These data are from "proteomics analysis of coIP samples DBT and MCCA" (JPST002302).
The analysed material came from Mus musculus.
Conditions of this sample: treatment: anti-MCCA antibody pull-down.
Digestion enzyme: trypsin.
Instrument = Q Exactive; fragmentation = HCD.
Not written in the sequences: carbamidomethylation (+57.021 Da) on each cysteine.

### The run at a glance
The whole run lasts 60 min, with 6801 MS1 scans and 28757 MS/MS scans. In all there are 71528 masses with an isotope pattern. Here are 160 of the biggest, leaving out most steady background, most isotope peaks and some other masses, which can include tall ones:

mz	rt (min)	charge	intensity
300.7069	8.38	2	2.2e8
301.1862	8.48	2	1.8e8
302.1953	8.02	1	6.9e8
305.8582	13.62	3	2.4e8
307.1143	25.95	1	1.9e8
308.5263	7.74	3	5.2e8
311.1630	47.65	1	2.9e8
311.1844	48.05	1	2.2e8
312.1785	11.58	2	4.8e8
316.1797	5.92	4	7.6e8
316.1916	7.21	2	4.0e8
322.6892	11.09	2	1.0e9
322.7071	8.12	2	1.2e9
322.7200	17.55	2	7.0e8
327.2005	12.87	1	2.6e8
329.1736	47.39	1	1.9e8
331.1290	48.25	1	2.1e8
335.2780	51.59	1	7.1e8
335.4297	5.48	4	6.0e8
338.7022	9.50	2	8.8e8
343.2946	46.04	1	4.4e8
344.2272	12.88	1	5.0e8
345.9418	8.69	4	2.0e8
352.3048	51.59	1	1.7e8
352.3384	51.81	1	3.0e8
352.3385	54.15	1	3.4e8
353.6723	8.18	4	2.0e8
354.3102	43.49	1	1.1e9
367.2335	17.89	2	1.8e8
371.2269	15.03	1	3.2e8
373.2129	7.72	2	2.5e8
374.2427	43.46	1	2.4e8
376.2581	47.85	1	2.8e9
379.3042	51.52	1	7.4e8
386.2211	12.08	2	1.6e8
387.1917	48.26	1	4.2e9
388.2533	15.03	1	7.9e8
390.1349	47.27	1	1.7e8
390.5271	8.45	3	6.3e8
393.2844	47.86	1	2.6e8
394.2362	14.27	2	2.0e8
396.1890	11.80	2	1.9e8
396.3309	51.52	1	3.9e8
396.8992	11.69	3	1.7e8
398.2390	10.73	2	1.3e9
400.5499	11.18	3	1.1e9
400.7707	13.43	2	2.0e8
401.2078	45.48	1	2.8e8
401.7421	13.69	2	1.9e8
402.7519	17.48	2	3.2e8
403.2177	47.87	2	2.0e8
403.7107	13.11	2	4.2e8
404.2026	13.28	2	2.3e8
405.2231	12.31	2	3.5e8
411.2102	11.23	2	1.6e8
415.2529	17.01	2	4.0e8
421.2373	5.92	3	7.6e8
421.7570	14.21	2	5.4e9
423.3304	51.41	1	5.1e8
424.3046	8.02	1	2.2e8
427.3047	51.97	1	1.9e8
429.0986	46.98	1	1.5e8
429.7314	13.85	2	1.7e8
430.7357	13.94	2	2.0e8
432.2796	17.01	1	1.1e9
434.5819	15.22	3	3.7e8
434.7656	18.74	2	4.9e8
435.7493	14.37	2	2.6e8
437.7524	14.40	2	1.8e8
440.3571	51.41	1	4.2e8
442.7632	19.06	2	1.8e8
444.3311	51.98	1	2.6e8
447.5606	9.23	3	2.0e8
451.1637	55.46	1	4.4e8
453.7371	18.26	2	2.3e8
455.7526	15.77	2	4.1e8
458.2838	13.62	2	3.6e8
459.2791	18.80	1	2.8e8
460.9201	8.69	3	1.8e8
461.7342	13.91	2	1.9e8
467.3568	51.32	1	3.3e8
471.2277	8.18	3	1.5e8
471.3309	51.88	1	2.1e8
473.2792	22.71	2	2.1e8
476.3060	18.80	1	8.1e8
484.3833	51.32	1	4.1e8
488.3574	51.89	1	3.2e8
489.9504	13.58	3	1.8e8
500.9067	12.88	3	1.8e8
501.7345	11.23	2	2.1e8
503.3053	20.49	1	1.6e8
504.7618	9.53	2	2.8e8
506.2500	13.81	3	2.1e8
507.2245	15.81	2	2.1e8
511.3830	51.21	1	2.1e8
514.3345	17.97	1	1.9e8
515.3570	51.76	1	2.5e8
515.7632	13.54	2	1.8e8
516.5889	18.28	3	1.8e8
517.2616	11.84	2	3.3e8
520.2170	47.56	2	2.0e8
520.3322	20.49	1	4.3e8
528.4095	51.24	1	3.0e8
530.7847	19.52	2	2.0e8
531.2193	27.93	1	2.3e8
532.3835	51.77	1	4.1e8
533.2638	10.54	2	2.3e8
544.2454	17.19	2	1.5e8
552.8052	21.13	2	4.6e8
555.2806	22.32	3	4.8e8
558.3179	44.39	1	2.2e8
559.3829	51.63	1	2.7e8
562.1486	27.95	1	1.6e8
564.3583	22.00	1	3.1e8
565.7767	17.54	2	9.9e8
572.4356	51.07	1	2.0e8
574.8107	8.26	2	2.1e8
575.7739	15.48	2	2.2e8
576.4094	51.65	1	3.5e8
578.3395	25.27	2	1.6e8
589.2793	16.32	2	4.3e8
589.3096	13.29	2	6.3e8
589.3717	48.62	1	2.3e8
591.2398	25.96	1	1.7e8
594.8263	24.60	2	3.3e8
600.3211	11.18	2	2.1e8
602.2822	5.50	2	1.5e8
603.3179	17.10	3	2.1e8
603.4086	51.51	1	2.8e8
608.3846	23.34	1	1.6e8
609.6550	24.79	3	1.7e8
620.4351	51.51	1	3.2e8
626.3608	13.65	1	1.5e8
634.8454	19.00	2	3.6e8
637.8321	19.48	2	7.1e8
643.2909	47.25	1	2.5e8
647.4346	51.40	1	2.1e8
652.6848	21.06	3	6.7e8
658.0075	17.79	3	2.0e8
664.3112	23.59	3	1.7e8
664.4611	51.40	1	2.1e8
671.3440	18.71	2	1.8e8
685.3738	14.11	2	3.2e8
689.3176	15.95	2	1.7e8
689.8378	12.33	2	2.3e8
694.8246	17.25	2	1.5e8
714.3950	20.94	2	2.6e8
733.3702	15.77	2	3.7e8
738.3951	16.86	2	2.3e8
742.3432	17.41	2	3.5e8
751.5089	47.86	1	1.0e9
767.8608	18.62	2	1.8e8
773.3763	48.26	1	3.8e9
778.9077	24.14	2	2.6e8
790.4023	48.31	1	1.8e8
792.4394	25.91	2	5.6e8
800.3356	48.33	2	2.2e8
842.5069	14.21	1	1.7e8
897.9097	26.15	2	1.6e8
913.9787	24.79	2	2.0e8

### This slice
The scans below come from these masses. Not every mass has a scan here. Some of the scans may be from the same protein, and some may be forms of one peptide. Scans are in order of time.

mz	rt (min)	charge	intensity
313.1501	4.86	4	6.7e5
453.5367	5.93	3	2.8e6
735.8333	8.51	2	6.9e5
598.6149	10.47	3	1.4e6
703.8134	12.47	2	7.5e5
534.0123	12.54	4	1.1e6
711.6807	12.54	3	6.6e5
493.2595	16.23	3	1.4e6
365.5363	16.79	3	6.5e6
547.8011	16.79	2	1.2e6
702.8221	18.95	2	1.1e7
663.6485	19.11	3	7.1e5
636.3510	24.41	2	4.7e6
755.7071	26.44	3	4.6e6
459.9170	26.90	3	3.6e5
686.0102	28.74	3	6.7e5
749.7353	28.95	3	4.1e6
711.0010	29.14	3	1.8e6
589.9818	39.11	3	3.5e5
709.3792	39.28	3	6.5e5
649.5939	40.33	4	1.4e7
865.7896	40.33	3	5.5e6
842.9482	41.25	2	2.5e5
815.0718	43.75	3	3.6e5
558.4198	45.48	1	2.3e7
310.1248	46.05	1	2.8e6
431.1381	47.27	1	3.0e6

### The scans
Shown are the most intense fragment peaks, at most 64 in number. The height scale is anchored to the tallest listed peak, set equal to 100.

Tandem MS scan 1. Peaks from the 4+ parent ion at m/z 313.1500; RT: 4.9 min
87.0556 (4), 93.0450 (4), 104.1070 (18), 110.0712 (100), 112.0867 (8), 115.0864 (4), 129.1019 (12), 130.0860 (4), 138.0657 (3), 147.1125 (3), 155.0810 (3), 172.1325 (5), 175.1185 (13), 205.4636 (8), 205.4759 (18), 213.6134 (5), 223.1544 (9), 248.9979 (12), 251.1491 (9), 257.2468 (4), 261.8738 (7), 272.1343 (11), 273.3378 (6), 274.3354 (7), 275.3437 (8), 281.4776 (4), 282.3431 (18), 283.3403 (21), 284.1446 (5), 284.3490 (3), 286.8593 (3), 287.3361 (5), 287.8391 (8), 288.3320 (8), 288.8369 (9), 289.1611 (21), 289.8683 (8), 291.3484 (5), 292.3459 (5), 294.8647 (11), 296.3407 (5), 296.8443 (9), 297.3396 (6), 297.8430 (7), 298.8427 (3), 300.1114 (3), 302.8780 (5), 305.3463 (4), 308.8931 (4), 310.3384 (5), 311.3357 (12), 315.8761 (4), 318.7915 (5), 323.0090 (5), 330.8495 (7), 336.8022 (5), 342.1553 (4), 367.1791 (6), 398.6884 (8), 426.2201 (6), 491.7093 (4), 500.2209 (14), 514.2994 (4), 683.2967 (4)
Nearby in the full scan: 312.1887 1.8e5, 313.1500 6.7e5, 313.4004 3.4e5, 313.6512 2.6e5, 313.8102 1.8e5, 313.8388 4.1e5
Likeliest peptide: HLCRPCHNR, probability 99%
Protein: LIM and senescent cell antigen-like-containing domain protein 1 (Lims1, Q99JW4) (or a close relative)
Peak assignments: y1 = 175.1185 | y2 = 289.1611 | y3 = 426.2201 | y3^2 = 213.6134 | y5 = 683.2967 | y5^2 = 342.1553 | y7^2 = 500.2209 | b2 = 251.1491 | b4^2 = 284.1446 | y2-17 = 272.1343 | y7-17^2 = 491.7093 | a2 = 223.1544 | p-17^4 = 308.8931 | imm(N) = 87.0556 | imm(H) = 110.0712 | imm(R-17) = 112.0867

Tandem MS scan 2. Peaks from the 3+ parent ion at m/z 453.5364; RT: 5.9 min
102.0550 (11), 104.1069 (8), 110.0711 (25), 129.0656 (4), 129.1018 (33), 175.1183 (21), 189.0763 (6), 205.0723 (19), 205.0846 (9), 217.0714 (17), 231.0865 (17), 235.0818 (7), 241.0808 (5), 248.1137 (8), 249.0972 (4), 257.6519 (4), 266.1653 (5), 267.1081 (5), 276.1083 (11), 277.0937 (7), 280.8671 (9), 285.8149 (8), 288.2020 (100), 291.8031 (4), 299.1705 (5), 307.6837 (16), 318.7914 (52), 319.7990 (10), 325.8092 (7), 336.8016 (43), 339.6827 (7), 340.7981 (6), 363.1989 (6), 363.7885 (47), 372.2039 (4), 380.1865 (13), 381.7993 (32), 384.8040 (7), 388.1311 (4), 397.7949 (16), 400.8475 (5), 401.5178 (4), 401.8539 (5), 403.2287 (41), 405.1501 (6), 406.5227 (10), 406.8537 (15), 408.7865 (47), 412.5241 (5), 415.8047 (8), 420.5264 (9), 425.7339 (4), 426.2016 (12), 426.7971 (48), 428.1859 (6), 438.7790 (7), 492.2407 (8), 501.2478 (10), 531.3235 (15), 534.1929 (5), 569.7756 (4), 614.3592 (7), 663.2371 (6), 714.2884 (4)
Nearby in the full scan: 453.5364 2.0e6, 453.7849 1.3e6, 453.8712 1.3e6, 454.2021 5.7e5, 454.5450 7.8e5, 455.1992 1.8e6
Likeliest peptide: (ac)-NHEEEM(ox)KDLR, probability 85%
Protein: Keratin, type I cytoskeletal 10 (KRT10, P13645, Homo sapiens) (or a close relative), a common contaminant
Peak assignments: y1 = 175.1183 | y2 = 288.2020 | y3 = 403.2287 | y4 = 531.3235 | y4^2 = 266.1653 | y5^2 = 339.6827 | y9^3 = 401.5178 | y4-17^2 = 257.6519 | y5-64 = 614.3592 | y5-64^2 = 307.6837 | b2-18 = 276.1083 | b2-17 = 277.0937 | b3-18 = 405.1501 | b4-18 = 534.1929 | b5-18 = 663.2371 | a1 = 129.0656 | int EEE = 388.1311 | imm(E) = 102.0550 | imm(H) = 110.0711 | y9^3 13C = 401.8539

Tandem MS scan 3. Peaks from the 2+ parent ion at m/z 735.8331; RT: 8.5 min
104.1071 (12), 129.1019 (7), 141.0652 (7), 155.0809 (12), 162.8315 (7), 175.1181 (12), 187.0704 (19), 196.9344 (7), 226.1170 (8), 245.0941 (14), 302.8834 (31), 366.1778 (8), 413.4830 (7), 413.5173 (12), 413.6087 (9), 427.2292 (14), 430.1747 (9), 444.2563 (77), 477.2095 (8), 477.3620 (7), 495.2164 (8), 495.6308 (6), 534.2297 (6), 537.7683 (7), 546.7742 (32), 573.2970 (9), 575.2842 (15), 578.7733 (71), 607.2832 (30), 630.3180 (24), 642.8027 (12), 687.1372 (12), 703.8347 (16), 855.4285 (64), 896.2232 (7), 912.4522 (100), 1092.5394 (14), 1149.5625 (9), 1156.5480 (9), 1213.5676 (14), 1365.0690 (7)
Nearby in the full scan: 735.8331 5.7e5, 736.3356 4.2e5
Likeliest peptide: GEAGPM(ox)GPQGEP(ox)GVR, probability 70%
Protein: Complement C1q and tumor necrosis factor-related protein 9 (C1qtnf9, Q4ZJN1), if the peptide is right
Peak assignments: y1 = 175.1181 | y4 = 444.2563 | y5 = 573.2970 | y6 = 630.3180 | y8 = 855.4285 | y9 = 912.4522 | y11 = 1156.5480 | y11^2 = 578.7733 | y12 = 1213.5676 | y12^2 = 607.2832 | y13^2 = 642.8027 | b2 = 187.0704 | y4-17 = 427.2292 | y11-64 = 1092.5394 | y11-64^2 = 546.7742 | y12-64 = 1149.5625 | y12-64^2 = 575.2842 | b6-64 = 495.2164 | p-64^2 = 703.8347 | int GP = 155.0809 | int PQ = 226.1170 | int PM(ox) = 245.0941 | int M(ox)GPQ = 430.1747

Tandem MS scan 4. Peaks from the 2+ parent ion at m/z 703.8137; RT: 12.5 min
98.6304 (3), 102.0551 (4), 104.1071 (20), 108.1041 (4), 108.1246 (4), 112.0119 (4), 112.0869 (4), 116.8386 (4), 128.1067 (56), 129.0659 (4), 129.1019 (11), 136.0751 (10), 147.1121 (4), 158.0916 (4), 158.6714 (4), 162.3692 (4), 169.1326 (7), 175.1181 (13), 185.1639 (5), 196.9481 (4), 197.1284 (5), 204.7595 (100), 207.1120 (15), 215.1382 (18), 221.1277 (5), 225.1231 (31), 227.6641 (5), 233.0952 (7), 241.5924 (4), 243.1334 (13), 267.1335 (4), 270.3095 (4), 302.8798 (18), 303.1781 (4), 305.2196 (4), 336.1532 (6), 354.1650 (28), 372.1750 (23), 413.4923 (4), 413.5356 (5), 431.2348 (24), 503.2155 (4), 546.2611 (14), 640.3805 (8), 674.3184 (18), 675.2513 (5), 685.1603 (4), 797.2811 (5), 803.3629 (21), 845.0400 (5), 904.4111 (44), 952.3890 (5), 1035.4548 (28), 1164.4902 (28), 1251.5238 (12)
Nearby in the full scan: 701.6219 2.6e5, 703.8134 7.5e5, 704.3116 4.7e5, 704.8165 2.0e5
Likeliest peptide: (ac)-LSEMTEQDQQR, probability 85%
Protein: Creatine kinase S-type, mitochondrial (Ckmt2, Q6P8J7)
Peak assignments: y1 = 175.1181 | y2 = 303.1781 | y3 = 431.2348 | y4 = 546.2611 | y5 = 674.3184 | y6 = 803.3629 | y7 = 904.4111 | y8 = 1035.4548 | y9 = 1164.4902 | y10 = 1251.5238 | b2 = 243.1334 | b3 = 372.1750 | b4 = 503.2155 | y1-17 = 158.0916 | b2-18 = 225.1231 | b3-18 = 354.1650 | a1 = 128.1067 | a2 = 215.1382 | int MT = 233.0952 | imm(E) = 102.0551 | imm(R-17) = 112.0869

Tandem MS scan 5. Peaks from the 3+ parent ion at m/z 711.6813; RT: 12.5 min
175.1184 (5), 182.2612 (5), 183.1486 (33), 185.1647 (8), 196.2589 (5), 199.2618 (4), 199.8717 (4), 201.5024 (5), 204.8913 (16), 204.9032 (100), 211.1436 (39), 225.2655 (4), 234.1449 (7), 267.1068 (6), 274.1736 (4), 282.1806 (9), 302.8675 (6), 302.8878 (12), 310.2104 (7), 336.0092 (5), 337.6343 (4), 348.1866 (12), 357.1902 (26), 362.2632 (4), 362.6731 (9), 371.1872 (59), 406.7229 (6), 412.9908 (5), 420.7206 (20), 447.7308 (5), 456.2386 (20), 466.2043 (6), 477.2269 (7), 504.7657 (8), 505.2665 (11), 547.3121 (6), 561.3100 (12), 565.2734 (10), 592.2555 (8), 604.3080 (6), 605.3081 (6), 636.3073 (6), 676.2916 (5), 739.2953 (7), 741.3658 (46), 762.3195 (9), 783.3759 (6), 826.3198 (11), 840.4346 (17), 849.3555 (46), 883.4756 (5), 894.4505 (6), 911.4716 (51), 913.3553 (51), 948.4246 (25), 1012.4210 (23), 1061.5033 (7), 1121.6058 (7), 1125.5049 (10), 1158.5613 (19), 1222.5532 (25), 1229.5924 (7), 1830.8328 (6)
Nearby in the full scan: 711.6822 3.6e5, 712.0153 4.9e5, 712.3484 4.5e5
Likeliest peptide: KFAQEHVAPLVSSM(ox)DENSK, probability 99%
Protein: Short/branched chain specific acyl-CoA dehydrogenase, mitochondrial (Acadsb, Q9DBL1)
Peak assignments: y2 = 234.1449 | y3 = 348.1866 | y4 = 477.2269 | y5 = 592.2555 | y6 = 739.2953 | y7 = 826.3198 | y8 = 913.3553 | y9 = 1012.4210 | y10 = 1125.5049 | y11 = 1222.5532 | b5 = 604.3080 | b6 = 741.3658 | b6^2 = 371.1872 | b7 = 840.4346 | b7^2 = 420.7206 | b8 = 911.4716 | b8^2 = 456.2386 | b9^2 = 504.7657 | b10 = 1121.6058 | b10^2 = 561.3100 | y7-64 = 762.3195 | y8-64 = 849.3555 | y9-64 = 948.4246 | y10-64 = 1061.5033 | y11-64 = 1158.5613 | y12-64 = 1229.5924 | b6-17^2 = 362.6731 | b8-17 = 894.4505 | b8-17^2 = 447.7308 | a8 = 883.4756 | int PL-28 = 183.1486 | int PL = 211.1436 | int EH = 267.1068 | int APL = 282.1806 | int PLV = 310.2104 | int AQEH = 466.2043

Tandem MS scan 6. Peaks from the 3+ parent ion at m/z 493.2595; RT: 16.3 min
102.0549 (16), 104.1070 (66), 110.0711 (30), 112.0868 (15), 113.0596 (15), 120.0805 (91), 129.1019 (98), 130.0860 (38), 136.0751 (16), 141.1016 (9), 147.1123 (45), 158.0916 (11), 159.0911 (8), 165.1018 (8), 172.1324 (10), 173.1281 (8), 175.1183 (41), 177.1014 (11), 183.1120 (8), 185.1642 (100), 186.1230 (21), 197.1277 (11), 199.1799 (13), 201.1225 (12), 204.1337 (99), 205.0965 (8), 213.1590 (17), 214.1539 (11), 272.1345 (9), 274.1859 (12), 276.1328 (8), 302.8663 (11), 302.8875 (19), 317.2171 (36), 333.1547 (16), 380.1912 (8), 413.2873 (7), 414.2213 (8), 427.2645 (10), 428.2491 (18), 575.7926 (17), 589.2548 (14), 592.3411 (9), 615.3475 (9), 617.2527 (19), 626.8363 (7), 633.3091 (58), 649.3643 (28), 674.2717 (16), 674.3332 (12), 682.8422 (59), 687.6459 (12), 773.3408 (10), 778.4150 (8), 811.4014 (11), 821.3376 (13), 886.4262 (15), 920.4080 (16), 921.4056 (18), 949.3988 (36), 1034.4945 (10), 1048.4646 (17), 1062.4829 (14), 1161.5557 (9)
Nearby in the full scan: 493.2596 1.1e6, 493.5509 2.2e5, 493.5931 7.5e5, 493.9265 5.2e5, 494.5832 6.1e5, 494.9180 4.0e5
Likeliest peptide: LVDRDTEGFQIGK, probability 99%
Protein: Short/branched chain specific acyl-CoA dehydrogenase, mitochondrial (Acadsb, Q9DBL1)
Peak assignments: y1 = 147.1123 | y2 = 204.1337 | y3 = 317.2171 | y5 = 592.3411 | y6 = 649.3643 | y7 = 778.4150 | y10^2 = 575.7926 | y11^2 = 633.3091 | y12^2 = 682.8422 | b2 = 213.1590 | b8 = 886.4262 | b10 = 1161.5557 | y1-18 = 129.1019 | y1-17 = 130.0860 | y2-18 = 186.1230 | y4-18 = 427.2645 | y4-17 = 428.2491 | y12-17^2 = 674.3332 | a2 = 185.1642 | int GF-28 = 177.1014 | int GF = 205.0965 | int DR = 272.1345 | int FQ = 276.1328 | int GFQ = 333.1547 | imm(E) = 102.0549 | imm(R-17) = 112.0868 | imm(F) = 120.0805

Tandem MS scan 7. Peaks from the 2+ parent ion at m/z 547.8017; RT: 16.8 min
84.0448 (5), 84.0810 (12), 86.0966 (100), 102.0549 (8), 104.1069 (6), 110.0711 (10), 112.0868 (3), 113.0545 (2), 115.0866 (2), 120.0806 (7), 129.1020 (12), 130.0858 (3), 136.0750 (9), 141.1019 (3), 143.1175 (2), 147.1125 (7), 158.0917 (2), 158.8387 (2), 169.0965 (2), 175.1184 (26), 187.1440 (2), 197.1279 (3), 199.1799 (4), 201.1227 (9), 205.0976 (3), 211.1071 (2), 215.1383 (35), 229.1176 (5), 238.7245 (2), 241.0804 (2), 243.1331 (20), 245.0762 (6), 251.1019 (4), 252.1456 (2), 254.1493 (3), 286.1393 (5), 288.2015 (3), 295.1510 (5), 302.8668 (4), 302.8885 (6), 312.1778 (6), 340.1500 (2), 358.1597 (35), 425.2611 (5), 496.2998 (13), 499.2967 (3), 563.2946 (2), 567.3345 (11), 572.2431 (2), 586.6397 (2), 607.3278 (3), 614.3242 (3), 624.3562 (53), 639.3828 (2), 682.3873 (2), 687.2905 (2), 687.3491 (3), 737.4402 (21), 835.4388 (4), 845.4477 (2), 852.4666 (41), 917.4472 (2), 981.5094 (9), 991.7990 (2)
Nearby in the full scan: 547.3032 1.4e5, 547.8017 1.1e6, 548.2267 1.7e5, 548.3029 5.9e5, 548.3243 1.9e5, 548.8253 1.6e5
Likeliest peptide: LEDLGAALHR, probability 99%
Protein: Inactive ADP-ribosyltransferase ARH2 (Adprhl1, Q8BGK2)
Peak assignments: y1 = 175.1184 | y2 = 312.1778 | y3 = 425.2611 | y4 = 496.2998 | y5 = 567.3345 | y6 = 624.3562 | y7 = 737.4402 | y8 = 852.4666 | y9 = 981.5094 | b2 = 243.1331 | b3 = 358.1597 | y1-17 = 158.0917 | y2-17 = 295.1510 | y6-17 = 607.3278 | y8-17 = 835.4388 | b3-18 = 340.1500 | a2 = 215.1383 | int DL-28 = 201.1227 | int DL = 229.1176 | int ED = 245.0762 | int DLG = 286.1393 | imm(E-18) = 84.0448 | imm(L/I) = 86.0966 | imm(E) = 102.0549 | imm(H) = 110.0711 | imm(R-17) = 112.0868

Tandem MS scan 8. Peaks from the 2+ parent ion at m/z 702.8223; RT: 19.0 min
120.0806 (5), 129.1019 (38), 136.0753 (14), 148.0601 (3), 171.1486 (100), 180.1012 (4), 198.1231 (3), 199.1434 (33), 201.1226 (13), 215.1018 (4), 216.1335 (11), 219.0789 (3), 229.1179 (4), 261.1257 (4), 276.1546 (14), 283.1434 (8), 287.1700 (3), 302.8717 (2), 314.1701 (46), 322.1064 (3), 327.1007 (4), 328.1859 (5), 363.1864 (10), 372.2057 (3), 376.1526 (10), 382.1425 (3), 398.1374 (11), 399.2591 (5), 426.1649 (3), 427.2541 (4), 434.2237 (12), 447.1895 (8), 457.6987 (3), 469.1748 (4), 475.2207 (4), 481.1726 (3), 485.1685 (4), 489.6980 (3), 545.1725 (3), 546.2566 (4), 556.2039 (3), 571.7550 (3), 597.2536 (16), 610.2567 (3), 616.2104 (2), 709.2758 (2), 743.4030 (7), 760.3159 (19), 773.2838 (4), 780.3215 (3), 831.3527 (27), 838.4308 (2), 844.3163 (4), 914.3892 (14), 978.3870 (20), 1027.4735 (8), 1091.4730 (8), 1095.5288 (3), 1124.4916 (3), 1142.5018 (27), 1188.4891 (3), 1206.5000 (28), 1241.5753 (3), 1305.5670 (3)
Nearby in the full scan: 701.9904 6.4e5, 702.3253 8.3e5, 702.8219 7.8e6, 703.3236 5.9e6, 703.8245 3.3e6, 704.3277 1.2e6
Likeliest peptide: VVDLM(ox)AYM(diox)ASKE, probability 90%
Protein: Glyceraldehyde-3-phosphate dehydrogenase (Gapdh, P16858)
Peak assignments: y1 = 148.0601 | y2 = 276.1546 | y3 = 363.1864 | y4 = 434.2237 | y5 = 597.2536 | y6 = 760.3159 | y7 = 831.3527 | y8 = 978.3870 | y8^2 = 489.6980 | y9 = 1091.4730 | y10 = 1206.5000 | y11 = 1305.5670 | b2 = 199.1434 | b3 = 314.1701 | b4 = 427.2541 | y8-64 = 914.3892 | y8-64^2 = 457.6987 | y9-64 = 1027.4735 | y10-64 = 1142.5018 | y10-18 = 1188.4891 | y11-64 = 1241.5753 | a2 = 171.1486 | a4 = 399.2591 | int SK-18 = 198.1231 | int DL-28 = 201.1226 | int VD = 215.1018 | int SK = 216.1335 | int M(ox)A = 219.0789 | int DL = 229.1179 | int LM(ox) = 261.1257 | int ASK = 287.1700 | int M(diox)AS = 322.1064 | int YM(diox) = 327.1007 | int VDL = 328.1859 | int DLM(ox) = 376.1526 | int M(ox)AY = 382.1425 | int AYM(diox) = 398.1374 | int DLM(ox)A = 447.1895 | int AYM(diox)A = 469.1748 | int VDLM(ox) = 475.2207 | int YM(diox)AS = 485.1685 | int M(ox)AYM(diox) = 545.1725 | imm(Y) = 136.0753

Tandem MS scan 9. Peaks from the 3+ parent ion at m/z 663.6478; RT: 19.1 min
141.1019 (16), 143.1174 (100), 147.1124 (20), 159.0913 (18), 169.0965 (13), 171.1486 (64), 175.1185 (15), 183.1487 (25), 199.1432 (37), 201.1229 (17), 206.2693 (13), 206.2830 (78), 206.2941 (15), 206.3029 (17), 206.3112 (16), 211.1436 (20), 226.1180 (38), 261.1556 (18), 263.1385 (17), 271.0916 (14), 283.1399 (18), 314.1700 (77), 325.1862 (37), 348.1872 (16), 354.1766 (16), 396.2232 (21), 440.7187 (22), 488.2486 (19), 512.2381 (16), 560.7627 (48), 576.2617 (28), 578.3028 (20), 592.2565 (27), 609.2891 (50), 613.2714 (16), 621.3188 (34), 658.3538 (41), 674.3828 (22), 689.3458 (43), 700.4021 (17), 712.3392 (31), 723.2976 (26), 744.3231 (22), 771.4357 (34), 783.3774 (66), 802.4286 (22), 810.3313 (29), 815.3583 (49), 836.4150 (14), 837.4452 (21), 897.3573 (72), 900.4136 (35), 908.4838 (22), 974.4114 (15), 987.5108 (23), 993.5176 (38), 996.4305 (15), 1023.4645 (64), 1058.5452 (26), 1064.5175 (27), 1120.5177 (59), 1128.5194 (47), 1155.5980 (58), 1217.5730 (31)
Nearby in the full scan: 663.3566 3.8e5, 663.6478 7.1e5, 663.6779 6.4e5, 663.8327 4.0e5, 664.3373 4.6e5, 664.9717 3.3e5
Likeliest peptide: FAQEHVAPLVSSMDENSK, probability 99%
Protein: Short/branched chain specific acyl-CoA dehydrogenase, mitochondrial (Acadsb, Q9DBL1)
Peak assignments: y1 = 147.1124 | y3 = 348.1872 | y5 = 592.2565 | y6 = 723.2976 | y7 = 810.3313 | y8 = 897.3573 | y9 = 996.4305 | b5 = 613.2714 | b6 = 712.3392 | b7 = 783.3774 | b8^2 = 440.7187 | b9 = 993.5176

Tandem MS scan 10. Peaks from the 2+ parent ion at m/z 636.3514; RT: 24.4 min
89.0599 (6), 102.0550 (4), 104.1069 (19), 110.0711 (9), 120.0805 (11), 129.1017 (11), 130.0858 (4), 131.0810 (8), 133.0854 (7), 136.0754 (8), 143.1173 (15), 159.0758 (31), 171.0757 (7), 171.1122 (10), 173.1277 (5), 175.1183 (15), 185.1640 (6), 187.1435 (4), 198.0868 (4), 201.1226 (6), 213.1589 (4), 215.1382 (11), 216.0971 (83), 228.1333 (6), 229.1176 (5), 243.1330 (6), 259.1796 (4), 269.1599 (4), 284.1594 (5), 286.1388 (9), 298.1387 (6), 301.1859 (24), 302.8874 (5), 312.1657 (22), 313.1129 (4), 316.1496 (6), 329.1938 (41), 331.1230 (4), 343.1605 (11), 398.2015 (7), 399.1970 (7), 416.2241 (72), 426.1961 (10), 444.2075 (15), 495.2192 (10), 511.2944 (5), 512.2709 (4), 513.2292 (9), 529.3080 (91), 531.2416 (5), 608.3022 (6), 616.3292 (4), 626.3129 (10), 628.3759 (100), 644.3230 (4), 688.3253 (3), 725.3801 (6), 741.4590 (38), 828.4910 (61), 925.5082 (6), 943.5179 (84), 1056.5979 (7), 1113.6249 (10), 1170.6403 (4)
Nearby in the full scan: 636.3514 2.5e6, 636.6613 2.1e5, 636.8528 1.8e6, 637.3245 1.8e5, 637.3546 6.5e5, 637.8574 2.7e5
Likeliest peptide: TGGLDSLVLSPGR, probability 99%
Protein: Inactive ADP-ribosyltransferase ARH2 (Adprhl1, Q8BGK2)
Peak assignments: y1 = 175.1183 | y3 = 329.1938 | y4 = 416.2241 | y5 = 529.3080 | y6 = 628.3759 | y7 = 741.4590 | y8 = 828.4910 | y10 = 1056.5979 | y11 = 1113.6249 | y12 = 1170.6403 | b2 = 159.0758 | b3 = 216.0971 | b5 = 444.2075 | b6 = 531.2416 | b7 = 644.3230 | y3-17 = 312.1657 | y4-17 = 399.1970 | y5-18 = 511.2944 | b3-18 = 198.0868 | b5-18 = 426.1961 | b6-18 = 513.2292 | b7-18 = 626.3129 | b8-18 = 725.3801 | a2 = 131.0810 | a7 = 616.3292 | int GL-28 = 143.1173 | int GL = 171.1122 | int SL-28 = 173.1277 | int LV-28 = 185.1640 | int SL = 201.1226 | int LV = 213.1589 | int GGL = 228.1333 | int LD = 229.1176 | int GLD = 286.1388 | int LDS-18 = 298.1387 | int LDS = 316.1496 | int GGLD = 343.1605

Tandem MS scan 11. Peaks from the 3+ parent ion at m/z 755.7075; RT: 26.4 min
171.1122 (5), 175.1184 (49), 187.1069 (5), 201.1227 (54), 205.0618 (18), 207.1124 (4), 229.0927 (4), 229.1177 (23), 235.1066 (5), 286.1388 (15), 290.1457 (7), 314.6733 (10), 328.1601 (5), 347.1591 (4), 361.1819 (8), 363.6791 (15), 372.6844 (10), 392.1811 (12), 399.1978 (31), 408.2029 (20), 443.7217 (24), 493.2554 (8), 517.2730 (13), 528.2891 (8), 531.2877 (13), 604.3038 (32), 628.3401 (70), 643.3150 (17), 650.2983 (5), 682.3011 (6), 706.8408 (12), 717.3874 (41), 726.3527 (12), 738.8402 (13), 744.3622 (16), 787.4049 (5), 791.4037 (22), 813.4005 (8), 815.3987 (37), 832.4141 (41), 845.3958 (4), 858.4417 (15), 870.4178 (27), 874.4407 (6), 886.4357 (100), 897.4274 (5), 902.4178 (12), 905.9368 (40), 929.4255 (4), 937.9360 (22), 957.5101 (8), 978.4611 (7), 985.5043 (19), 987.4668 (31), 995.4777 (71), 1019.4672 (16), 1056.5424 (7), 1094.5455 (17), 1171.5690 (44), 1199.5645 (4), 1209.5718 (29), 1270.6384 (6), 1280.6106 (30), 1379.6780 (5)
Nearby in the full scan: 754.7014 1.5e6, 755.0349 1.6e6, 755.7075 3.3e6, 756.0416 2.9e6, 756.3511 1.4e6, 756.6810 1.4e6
Likeliest peptide: RGTGGVDTAAVADVYDISNIDR, probability 99%
Protein: Creatine kinase S-type, mitochondrial (Ckmt2, Q6P8J7)
Peak assignments: y1 = 175.1184 | y2 = 290.1457 | y4 = 517.2730 | y5 = 604.3038 | y6 = 717.3874 | y7 = 832.4141 | y8 = 995.4777 | y9 = 1094.5455 | y10 = 1209.5718 | y11 = 1280.6106 | y12 = 1379.6780 | b6 = 528.2891 | b7 = 643.3150 | b8 = 744.3622 | b8^2 = 372.6844 | b9 = 815.3987 | b9^2 = 408.2029 | b10 = 886.4357 | b10^2 = 443.7217 | b11 = 985.5043 | b11^2 = 493.2554 | b12 = 1056.5424 | b13 = 1171.5690 | b14 = 1270.6384 | b8-18 = 726.3527 | b8-18^2 = 363.6791 | b9-18^2 = 399.1978 | a9 = 787.4049 | a10 = 858.4417 | a11 = 957.5101 | int AV = 171.1122 | int IS = 201.1227 | int DI = 229.1177 | int VAD = 286.1388 | int YDI = 392.1811

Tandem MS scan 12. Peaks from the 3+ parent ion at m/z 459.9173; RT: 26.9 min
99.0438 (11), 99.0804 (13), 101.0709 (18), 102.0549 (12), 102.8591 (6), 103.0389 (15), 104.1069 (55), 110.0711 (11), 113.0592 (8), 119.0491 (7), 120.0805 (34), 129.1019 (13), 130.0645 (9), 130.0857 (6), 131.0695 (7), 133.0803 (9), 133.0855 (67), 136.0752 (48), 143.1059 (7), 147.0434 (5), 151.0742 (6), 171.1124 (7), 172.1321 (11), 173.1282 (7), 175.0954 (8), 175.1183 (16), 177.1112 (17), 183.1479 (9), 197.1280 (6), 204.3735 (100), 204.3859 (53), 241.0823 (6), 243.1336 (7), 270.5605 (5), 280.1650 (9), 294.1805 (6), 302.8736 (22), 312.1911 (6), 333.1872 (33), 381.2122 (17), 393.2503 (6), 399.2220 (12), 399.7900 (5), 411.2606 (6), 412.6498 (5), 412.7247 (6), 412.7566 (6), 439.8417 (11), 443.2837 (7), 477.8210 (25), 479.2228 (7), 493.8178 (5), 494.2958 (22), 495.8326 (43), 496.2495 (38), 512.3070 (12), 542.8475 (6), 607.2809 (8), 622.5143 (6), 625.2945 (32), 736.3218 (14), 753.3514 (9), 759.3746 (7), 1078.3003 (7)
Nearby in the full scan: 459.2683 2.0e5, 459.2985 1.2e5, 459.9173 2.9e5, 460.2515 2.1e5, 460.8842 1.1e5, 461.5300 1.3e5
Likeliest peptide: TPISLLQEYGTR, probability 99%
Protein: RISC-loading complex subunit TARBP2 (Tarbp2, P97473)
Peak assignments: y1 = 175.1183 | y3 = 333.1872 | y4 = 496.2495 | y5 = 625.2945 | y6 = 753.3514 | b3 = 312.1911 | b4 = 399.2220 | b5 = 512.3070 | y4-17 = 479.2228 | y5-18 = 607.2809 | y6-17 = 736.3218 | b3-18 = 294.1805 | b4-18 = 381.2122 | b5-18 = 494.2958 | a2 = 171.1124 | int PISL = 411.2606 | imm(Q) = 101.0709 | imm(E) = 102.0549 | imm(Y) = 136.0752

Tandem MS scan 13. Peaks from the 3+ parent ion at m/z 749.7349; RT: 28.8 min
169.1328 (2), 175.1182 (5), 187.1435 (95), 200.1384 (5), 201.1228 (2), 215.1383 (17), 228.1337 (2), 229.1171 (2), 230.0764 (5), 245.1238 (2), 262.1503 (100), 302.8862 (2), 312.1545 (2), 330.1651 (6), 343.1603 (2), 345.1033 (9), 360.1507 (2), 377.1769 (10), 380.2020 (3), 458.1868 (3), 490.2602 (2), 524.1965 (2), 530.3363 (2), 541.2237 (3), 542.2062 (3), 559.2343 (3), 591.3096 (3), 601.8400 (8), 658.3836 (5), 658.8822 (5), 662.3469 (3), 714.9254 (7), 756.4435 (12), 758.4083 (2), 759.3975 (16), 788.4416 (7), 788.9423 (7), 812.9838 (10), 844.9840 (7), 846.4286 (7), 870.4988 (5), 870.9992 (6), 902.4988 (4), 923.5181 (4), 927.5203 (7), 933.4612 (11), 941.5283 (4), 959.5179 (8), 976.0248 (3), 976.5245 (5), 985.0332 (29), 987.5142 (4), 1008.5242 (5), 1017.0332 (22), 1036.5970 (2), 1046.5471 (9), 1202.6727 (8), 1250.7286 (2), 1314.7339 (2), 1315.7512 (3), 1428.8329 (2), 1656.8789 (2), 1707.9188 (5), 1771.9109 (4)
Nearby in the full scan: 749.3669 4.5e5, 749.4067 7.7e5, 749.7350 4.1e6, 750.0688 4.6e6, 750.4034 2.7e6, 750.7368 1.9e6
Likeliest peptide: no reliable match

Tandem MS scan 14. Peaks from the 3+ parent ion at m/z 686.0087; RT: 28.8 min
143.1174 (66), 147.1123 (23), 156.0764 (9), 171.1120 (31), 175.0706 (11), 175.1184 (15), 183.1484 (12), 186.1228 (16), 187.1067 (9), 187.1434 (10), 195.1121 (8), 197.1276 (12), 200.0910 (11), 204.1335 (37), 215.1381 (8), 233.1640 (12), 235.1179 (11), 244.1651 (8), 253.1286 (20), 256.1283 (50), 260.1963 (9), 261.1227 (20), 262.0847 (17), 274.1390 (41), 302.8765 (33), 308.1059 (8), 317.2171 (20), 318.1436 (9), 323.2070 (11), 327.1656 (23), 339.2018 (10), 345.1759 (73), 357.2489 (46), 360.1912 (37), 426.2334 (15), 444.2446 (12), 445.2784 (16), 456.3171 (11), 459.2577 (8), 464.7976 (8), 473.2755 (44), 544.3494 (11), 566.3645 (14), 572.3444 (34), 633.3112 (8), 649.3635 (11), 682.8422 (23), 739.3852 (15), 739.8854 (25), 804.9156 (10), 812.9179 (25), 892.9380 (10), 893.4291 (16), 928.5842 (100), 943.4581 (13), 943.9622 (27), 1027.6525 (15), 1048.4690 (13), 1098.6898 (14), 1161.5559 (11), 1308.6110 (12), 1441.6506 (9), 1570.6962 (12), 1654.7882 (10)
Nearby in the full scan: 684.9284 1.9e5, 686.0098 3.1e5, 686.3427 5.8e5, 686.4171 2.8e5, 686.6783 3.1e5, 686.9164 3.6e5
Against scan 6, the neutral mass is about 578.25 Da heavier. The peaks in common include that scan's y1, y2, y3, y6, y11^2 and y12^2.
Likeliest peptide: GITCFLVDRDTEGFQIGK, probability 99%
Protein: Short/branched chain specific acyl-CoA dehydrogenase, mitochondrial (Acadsb, Q9DBL1)
Peak assignments: y1 = 147.1123 | y2 = 204.1335 | y3 = 317.2171 | y4 = 445.2784 | y6 = 649.3635 | y11^2 = 633.3112 | y12^2 = 682.8422 | y13^2 = 739.3852 | y14^2 = 812.9179 | y15^2 = 892.9380 | y16^2 = 943.4581 | b2 = 171.1120 | y2-18 = 186.1228 | y2-17 = 187.1067 | a2 = 143.1174 | a3 = 244.1651 | y13^2 13C = 739.8854 | y16^2 13C = 943.9622

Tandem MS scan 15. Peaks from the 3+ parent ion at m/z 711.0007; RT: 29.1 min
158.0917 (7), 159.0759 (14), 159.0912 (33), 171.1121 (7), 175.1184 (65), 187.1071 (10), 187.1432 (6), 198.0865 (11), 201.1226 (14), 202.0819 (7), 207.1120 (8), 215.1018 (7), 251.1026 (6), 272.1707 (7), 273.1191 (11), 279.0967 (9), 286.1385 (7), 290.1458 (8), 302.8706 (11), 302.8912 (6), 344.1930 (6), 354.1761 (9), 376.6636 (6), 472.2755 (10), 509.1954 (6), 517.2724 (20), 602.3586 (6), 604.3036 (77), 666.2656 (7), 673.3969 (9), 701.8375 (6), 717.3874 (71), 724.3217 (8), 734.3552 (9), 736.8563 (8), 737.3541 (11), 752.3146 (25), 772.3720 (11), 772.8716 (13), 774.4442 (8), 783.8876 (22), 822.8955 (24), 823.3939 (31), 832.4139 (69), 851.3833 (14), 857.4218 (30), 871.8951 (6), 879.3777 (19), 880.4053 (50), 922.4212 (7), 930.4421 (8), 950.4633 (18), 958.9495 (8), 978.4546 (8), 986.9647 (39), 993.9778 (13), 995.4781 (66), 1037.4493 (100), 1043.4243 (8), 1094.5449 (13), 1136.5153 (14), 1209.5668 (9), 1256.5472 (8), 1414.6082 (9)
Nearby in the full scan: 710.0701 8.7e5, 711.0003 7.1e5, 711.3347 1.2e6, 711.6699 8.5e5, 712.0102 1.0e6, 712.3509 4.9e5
Likeliest peptide: no peptide assigned

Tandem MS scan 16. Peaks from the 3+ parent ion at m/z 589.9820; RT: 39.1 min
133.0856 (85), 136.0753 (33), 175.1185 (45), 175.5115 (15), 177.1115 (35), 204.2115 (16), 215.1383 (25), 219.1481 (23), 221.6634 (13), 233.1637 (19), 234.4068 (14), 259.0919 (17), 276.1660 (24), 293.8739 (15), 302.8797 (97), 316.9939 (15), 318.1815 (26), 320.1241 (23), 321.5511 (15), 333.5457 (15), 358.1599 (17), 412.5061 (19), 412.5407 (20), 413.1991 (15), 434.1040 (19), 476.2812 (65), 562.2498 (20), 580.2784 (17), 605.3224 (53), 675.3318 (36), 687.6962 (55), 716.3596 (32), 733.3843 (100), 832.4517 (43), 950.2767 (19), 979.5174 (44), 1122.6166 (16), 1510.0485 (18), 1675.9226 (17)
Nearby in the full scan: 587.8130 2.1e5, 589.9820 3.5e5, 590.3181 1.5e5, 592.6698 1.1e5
Likeliest peptide: IEDFGLLFVQESITR isolated at M+1, probability 99%
Protein: Inositol polyphosphate 5-phosphatase K (Inpp5k, Q8C5L6)
Peak assignments: y1 = 175.1185 | y2 = 276.1660 | y4 = 476.2812 | y5 = 605.3224 | y6 = 733.3843 | y7 = 832.4517 | y8 = 979.5174 | b3 = 358.1599 | b5 = 562.2498 | b6 = 675.3318 | y6-17 = 716.3596 | a2 = 215.1383 | int FGL = 318.1815 | int DFG = 320.1241

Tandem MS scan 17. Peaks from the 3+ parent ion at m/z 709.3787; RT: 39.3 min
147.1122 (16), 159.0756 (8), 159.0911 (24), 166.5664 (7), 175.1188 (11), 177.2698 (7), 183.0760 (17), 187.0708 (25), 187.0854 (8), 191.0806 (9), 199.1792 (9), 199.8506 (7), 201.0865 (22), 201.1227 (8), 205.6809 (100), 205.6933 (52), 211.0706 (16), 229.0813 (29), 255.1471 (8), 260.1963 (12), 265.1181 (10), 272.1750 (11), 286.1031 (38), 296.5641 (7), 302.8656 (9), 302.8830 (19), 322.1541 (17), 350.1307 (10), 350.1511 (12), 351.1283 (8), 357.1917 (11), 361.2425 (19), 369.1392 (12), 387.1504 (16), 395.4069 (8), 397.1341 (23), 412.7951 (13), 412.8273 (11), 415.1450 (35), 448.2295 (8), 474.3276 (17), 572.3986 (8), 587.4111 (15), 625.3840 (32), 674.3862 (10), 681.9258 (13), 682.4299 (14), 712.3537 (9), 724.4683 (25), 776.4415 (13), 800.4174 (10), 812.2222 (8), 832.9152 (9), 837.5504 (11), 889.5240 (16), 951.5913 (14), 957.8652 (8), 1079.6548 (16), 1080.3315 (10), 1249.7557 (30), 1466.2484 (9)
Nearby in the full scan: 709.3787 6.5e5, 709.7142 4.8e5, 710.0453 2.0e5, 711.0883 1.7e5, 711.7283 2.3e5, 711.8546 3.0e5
Likeliest peptide: (ac)-ADGEYWLGLQNLHLLTLK, probability 85%
Protein: Microfibril-associated glycoprotein 4 (Mfap4, Q9D1H9)
Peak assignments: y1 = 147.1122 | y2 = 260.1963 | y3 = 361.2425 | y4 = 474.3276 | y5 = 587.4111 | y6 = 724.4683 | y7 = 837.5504 | y8 = 951.5913 | y9 = 1079.6548 | y11 = 1249.7557 | y11^2 = 625.3840 | y12^2 = 681.9258 | b2 = 229.0813 | b3 = 286.1031 | b4 = 415.1450 | b2-18 = 211.0706 | b4-18 = 397.1341 | a2 = 201.0865 | a4 = 387.1504 | int GE-28 = 159.0756 | int GE = 187.0708 | int YW-28 = 322.1541 | int GEY = 350.1307 | int YW = 350.1511 | int WLG = 357.1917 | imm(W) = 159.0911 | y12^2 13C = 682.4299

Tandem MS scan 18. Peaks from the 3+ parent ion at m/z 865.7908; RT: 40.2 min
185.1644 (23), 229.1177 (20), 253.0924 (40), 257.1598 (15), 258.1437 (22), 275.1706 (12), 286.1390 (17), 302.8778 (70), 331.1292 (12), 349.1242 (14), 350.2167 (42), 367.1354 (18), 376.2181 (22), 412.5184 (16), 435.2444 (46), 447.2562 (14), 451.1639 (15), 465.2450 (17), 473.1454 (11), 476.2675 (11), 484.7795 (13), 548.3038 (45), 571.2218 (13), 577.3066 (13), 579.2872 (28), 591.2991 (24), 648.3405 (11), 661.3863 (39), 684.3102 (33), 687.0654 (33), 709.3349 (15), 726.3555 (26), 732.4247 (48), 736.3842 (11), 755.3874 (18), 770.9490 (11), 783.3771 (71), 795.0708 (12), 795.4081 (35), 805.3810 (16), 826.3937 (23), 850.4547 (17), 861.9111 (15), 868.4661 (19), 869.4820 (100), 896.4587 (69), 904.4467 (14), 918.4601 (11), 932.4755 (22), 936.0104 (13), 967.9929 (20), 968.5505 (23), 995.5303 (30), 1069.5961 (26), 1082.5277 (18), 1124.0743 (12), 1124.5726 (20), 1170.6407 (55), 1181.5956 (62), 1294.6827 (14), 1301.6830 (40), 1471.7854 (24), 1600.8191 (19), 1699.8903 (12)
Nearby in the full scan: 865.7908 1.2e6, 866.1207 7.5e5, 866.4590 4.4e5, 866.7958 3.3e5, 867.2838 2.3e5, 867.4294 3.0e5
Likeliest peptide: VIHDNFGIVEGLMTTVHAITATQK, probability 99%
Protein: Glyceraldehyde-3-phosphate dehydrogenase (Gapdh, P16858)
Peak assignments: y2 = 275.1706 | y3 = 376.2181 | y4 = 447.2562 | y5 = 548.3038 | y6 = 661.3863 | y7 = 732.4247 | y8 = 869.4820 | y8^2 = 435.2444 | y9 = 968.5505 | y9^2 = 484.7795 | y10 = 1069.5961 | y11 = 1170.6407 | y12 = 1301.6830 | y14 = 1471.7854 | y15 = 1600.8191 | y16 = 1699.8903 | y16^2 = 850.4547 | y22^3 = 795.0708 | b3 = 350.2167 | b4 = 465.2450 | b5 = 579.2872 | b6 = 726.3555 | b7 = 783.3771 | b8 = 896.4587 | b9 = 995.5303 | b10 = 1124.5726 | b11 = 1181.5956 | b11^2 = 591.2991 | b12 = 1294.6827 | b17^2 = 932.4755 | b18^2 = 967.9929 | y2-18 = 257.1598 | y2-17 = 258.1437 | y9-17^2 = 476.2675 | y11-17^2 = 577.3066 | b6-17 = 709.3349 | a2 = 185.1644 | a7 = 755.3874 | a8 = 868.4661 | int VE = 229.1177 | int HD = 253.0924 | int VEG = 286.1390 | int HDN = 367.1354

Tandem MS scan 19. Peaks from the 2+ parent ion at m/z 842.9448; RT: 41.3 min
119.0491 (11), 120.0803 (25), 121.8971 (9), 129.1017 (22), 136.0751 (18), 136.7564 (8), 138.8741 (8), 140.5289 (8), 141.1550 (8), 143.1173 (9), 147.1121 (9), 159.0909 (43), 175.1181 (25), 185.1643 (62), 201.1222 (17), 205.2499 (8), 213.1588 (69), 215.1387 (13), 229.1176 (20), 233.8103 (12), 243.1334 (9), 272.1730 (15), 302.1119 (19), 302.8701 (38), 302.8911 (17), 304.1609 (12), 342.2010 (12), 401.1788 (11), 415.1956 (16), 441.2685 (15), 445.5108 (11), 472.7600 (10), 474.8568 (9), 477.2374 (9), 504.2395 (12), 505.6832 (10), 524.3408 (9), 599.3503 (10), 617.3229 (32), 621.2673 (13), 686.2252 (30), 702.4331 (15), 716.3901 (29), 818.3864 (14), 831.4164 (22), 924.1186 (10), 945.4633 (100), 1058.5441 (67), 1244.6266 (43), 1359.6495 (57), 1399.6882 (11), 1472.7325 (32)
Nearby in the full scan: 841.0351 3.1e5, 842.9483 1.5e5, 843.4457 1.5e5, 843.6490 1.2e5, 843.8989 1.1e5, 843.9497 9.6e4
Likeliest peptide: VLLDWINDVLAEER, probability 99%
Protein: Beta-parvin (Parvb, Q9ES46)
Peak assignments: y1 = 175.1181 | y2 = 304.1609 | y4 = 504.2395 | y5 = 617.3229 | y6 = 716.3901 | y7 = 831.4164 | y8 = 945.4633 | y9 = 1058.5441 | y10 = 1244.6266 | y11 = 1359.6495 | y12 = 1472.7325 | b2 = 213.1588 | b4 = 441.2685 | y3-18 = 415.1956 | a2 = 185.1643 | int LD-28 = 201.1222 | int LD = 229.1176 | int DW = 302.1119 | int LLD = 342.2010 | imm(W) = 159.0909

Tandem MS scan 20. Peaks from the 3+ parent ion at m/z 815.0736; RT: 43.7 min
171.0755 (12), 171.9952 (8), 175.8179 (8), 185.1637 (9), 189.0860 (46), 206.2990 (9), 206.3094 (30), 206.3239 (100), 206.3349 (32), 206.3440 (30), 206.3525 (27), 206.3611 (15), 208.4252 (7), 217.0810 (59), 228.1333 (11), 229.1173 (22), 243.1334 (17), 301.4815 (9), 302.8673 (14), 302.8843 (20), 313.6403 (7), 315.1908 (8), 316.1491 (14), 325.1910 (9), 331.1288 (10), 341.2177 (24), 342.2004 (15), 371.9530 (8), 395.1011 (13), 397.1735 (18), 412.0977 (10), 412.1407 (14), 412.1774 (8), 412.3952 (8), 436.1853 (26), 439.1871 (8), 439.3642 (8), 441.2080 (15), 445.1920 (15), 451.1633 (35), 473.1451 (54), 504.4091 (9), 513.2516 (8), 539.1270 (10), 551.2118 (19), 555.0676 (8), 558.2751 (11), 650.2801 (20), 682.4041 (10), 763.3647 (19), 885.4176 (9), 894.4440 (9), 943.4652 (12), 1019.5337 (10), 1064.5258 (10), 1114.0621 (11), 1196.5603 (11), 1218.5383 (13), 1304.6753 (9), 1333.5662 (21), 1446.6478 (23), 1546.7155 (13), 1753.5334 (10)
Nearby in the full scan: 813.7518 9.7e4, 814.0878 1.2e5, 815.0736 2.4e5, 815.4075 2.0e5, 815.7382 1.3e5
Likeliest peptide: SEVELVQIVIDGVNYLVDCEK with a sodium ion in place of a proton (+21.982 Da); the site is not settled, probability 90%
Protein: Creatine kinase S-type, mitochondrial (Ckmt2, Q6P8J7)
Peak assignments: y3 = 436.1853 | y4 = 551.2118 | y5 = 650.2801 | y6 = 763.3647 | y10 = 1196.5603 | y11 = 1333.5662 | y12 = 1446.6478 | y16^2 = 943.4652 | y18^2 = 1064.5258 | y19^2 = 1114.0621 | b2 = 217.0810 | b3 = 316.1491 | b4 = 445.1920 | b5 = 558.2751 | b12 = 1304.6753 | y15-17^2 = 885.4176 | a2 = 189.0860 | int LVQ = 341.2177 | int VEL = 342.2004

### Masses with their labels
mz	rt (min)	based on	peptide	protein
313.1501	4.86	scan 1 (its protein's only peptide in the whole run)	HLCRPCHNR	Lims1 (or a close relative) (rests on one peptide)
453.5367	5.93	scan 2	(ac)-NHEEEM(ox)KDLR	KRT10 of Homo sapiens (or a close relative), a contaminant
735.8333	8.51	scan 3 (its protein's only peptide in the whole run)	GEAGPM(ox)GPQGEP(ox)GVR (uncertain)	C1qtnf9, if the peptide is right (rests on one peptide)
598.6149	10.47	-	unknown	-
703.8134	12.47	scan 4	(ac)-LSEMTEQDQQR	Ckmt2
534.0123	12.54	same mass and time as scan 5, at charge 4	KFAQEHVAPLVSSM(ox)DENSK	Acadsb
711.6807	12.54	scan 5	KFAQEHVAPLVSSM(ox)DENSK	Acadsb
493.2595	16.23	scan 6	LVDRDTEGFQIGK	Acadsb
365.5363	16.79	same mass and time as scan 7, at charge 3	LEDLGAALHR	Adprhl1
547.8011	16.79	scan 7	LEDLGAALHR	Adprhl1
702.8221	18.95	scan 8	VVDLM(ox)AYM(diox)ASKE	Gapdh
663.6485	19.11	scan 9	FAQEHVAPLVSSMDENSK	Acadsb
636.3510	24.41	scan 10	TGGLDSLVLSPGR	Adprhl1
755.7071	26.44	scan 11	RGTGGVDTAAVADVYDISNIDR	Ckmt2
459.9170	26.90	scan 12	TPISLLQEYGTR	Tarbp2
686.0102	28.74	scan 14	GITCFLVDRDTEGFQIGK	Acadsb
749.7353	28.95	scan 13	unknown	-
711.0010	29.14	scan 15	unknown	-
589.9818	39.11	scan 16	IEDFGLLFVQESITR isolated at M+1	Inpp5k
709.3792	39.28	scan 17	(ac)-ADGEYWLGLQNLHLLTLK	Mfap4
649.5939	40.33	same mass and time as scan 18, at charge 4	VIHDNFGIVEGLMTTVHAITATQK	Gapdh
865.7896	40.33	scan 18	VIHDNFGIVEGLMTTVHAITATQK	Gapdh
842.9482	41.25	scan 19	VLLDWINDVLAEER	Parvb
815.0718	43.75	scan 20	SEVELVQIVIDGVNYLVDCEK with a sodium ion in place of a proton (+21.982 Da) (unlocalised)	Ckmt2
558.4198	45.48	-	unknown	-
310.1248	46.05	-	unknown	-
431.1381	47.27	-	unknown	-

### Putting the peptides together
- Scans 4, 11 and 20: 3 peptides of Creatine kinase S-type, mitochondrial (Ckmt2, Q6P8J7). These scans cover residues 210-220, 354-375 and 379-399 of its 419 residues.
- Scans 5, 6, 9 and 14: 4 peptides of Short/branched chain specific acyl-CoA dehydrogenase, mitochondrial (Acadsb, Q9DBL1). These scans cover residues 70-88 and 231-248 of its 432 residues.
- Scans 7 and 10: 2 peptides of Inactive ADP-ribosyltransferase ARH2 (Adprhl1, Q8BGK2). These scans cover residues 39-51 and 338-347 of its 353 residues.
- Scans 8 and 18: 2 peptides of Glyceraldehyde-3-phosphate dehydrogenase (Gapdh, P16858). These scans cover residues 161-184 and 322-333 of its 333 residues.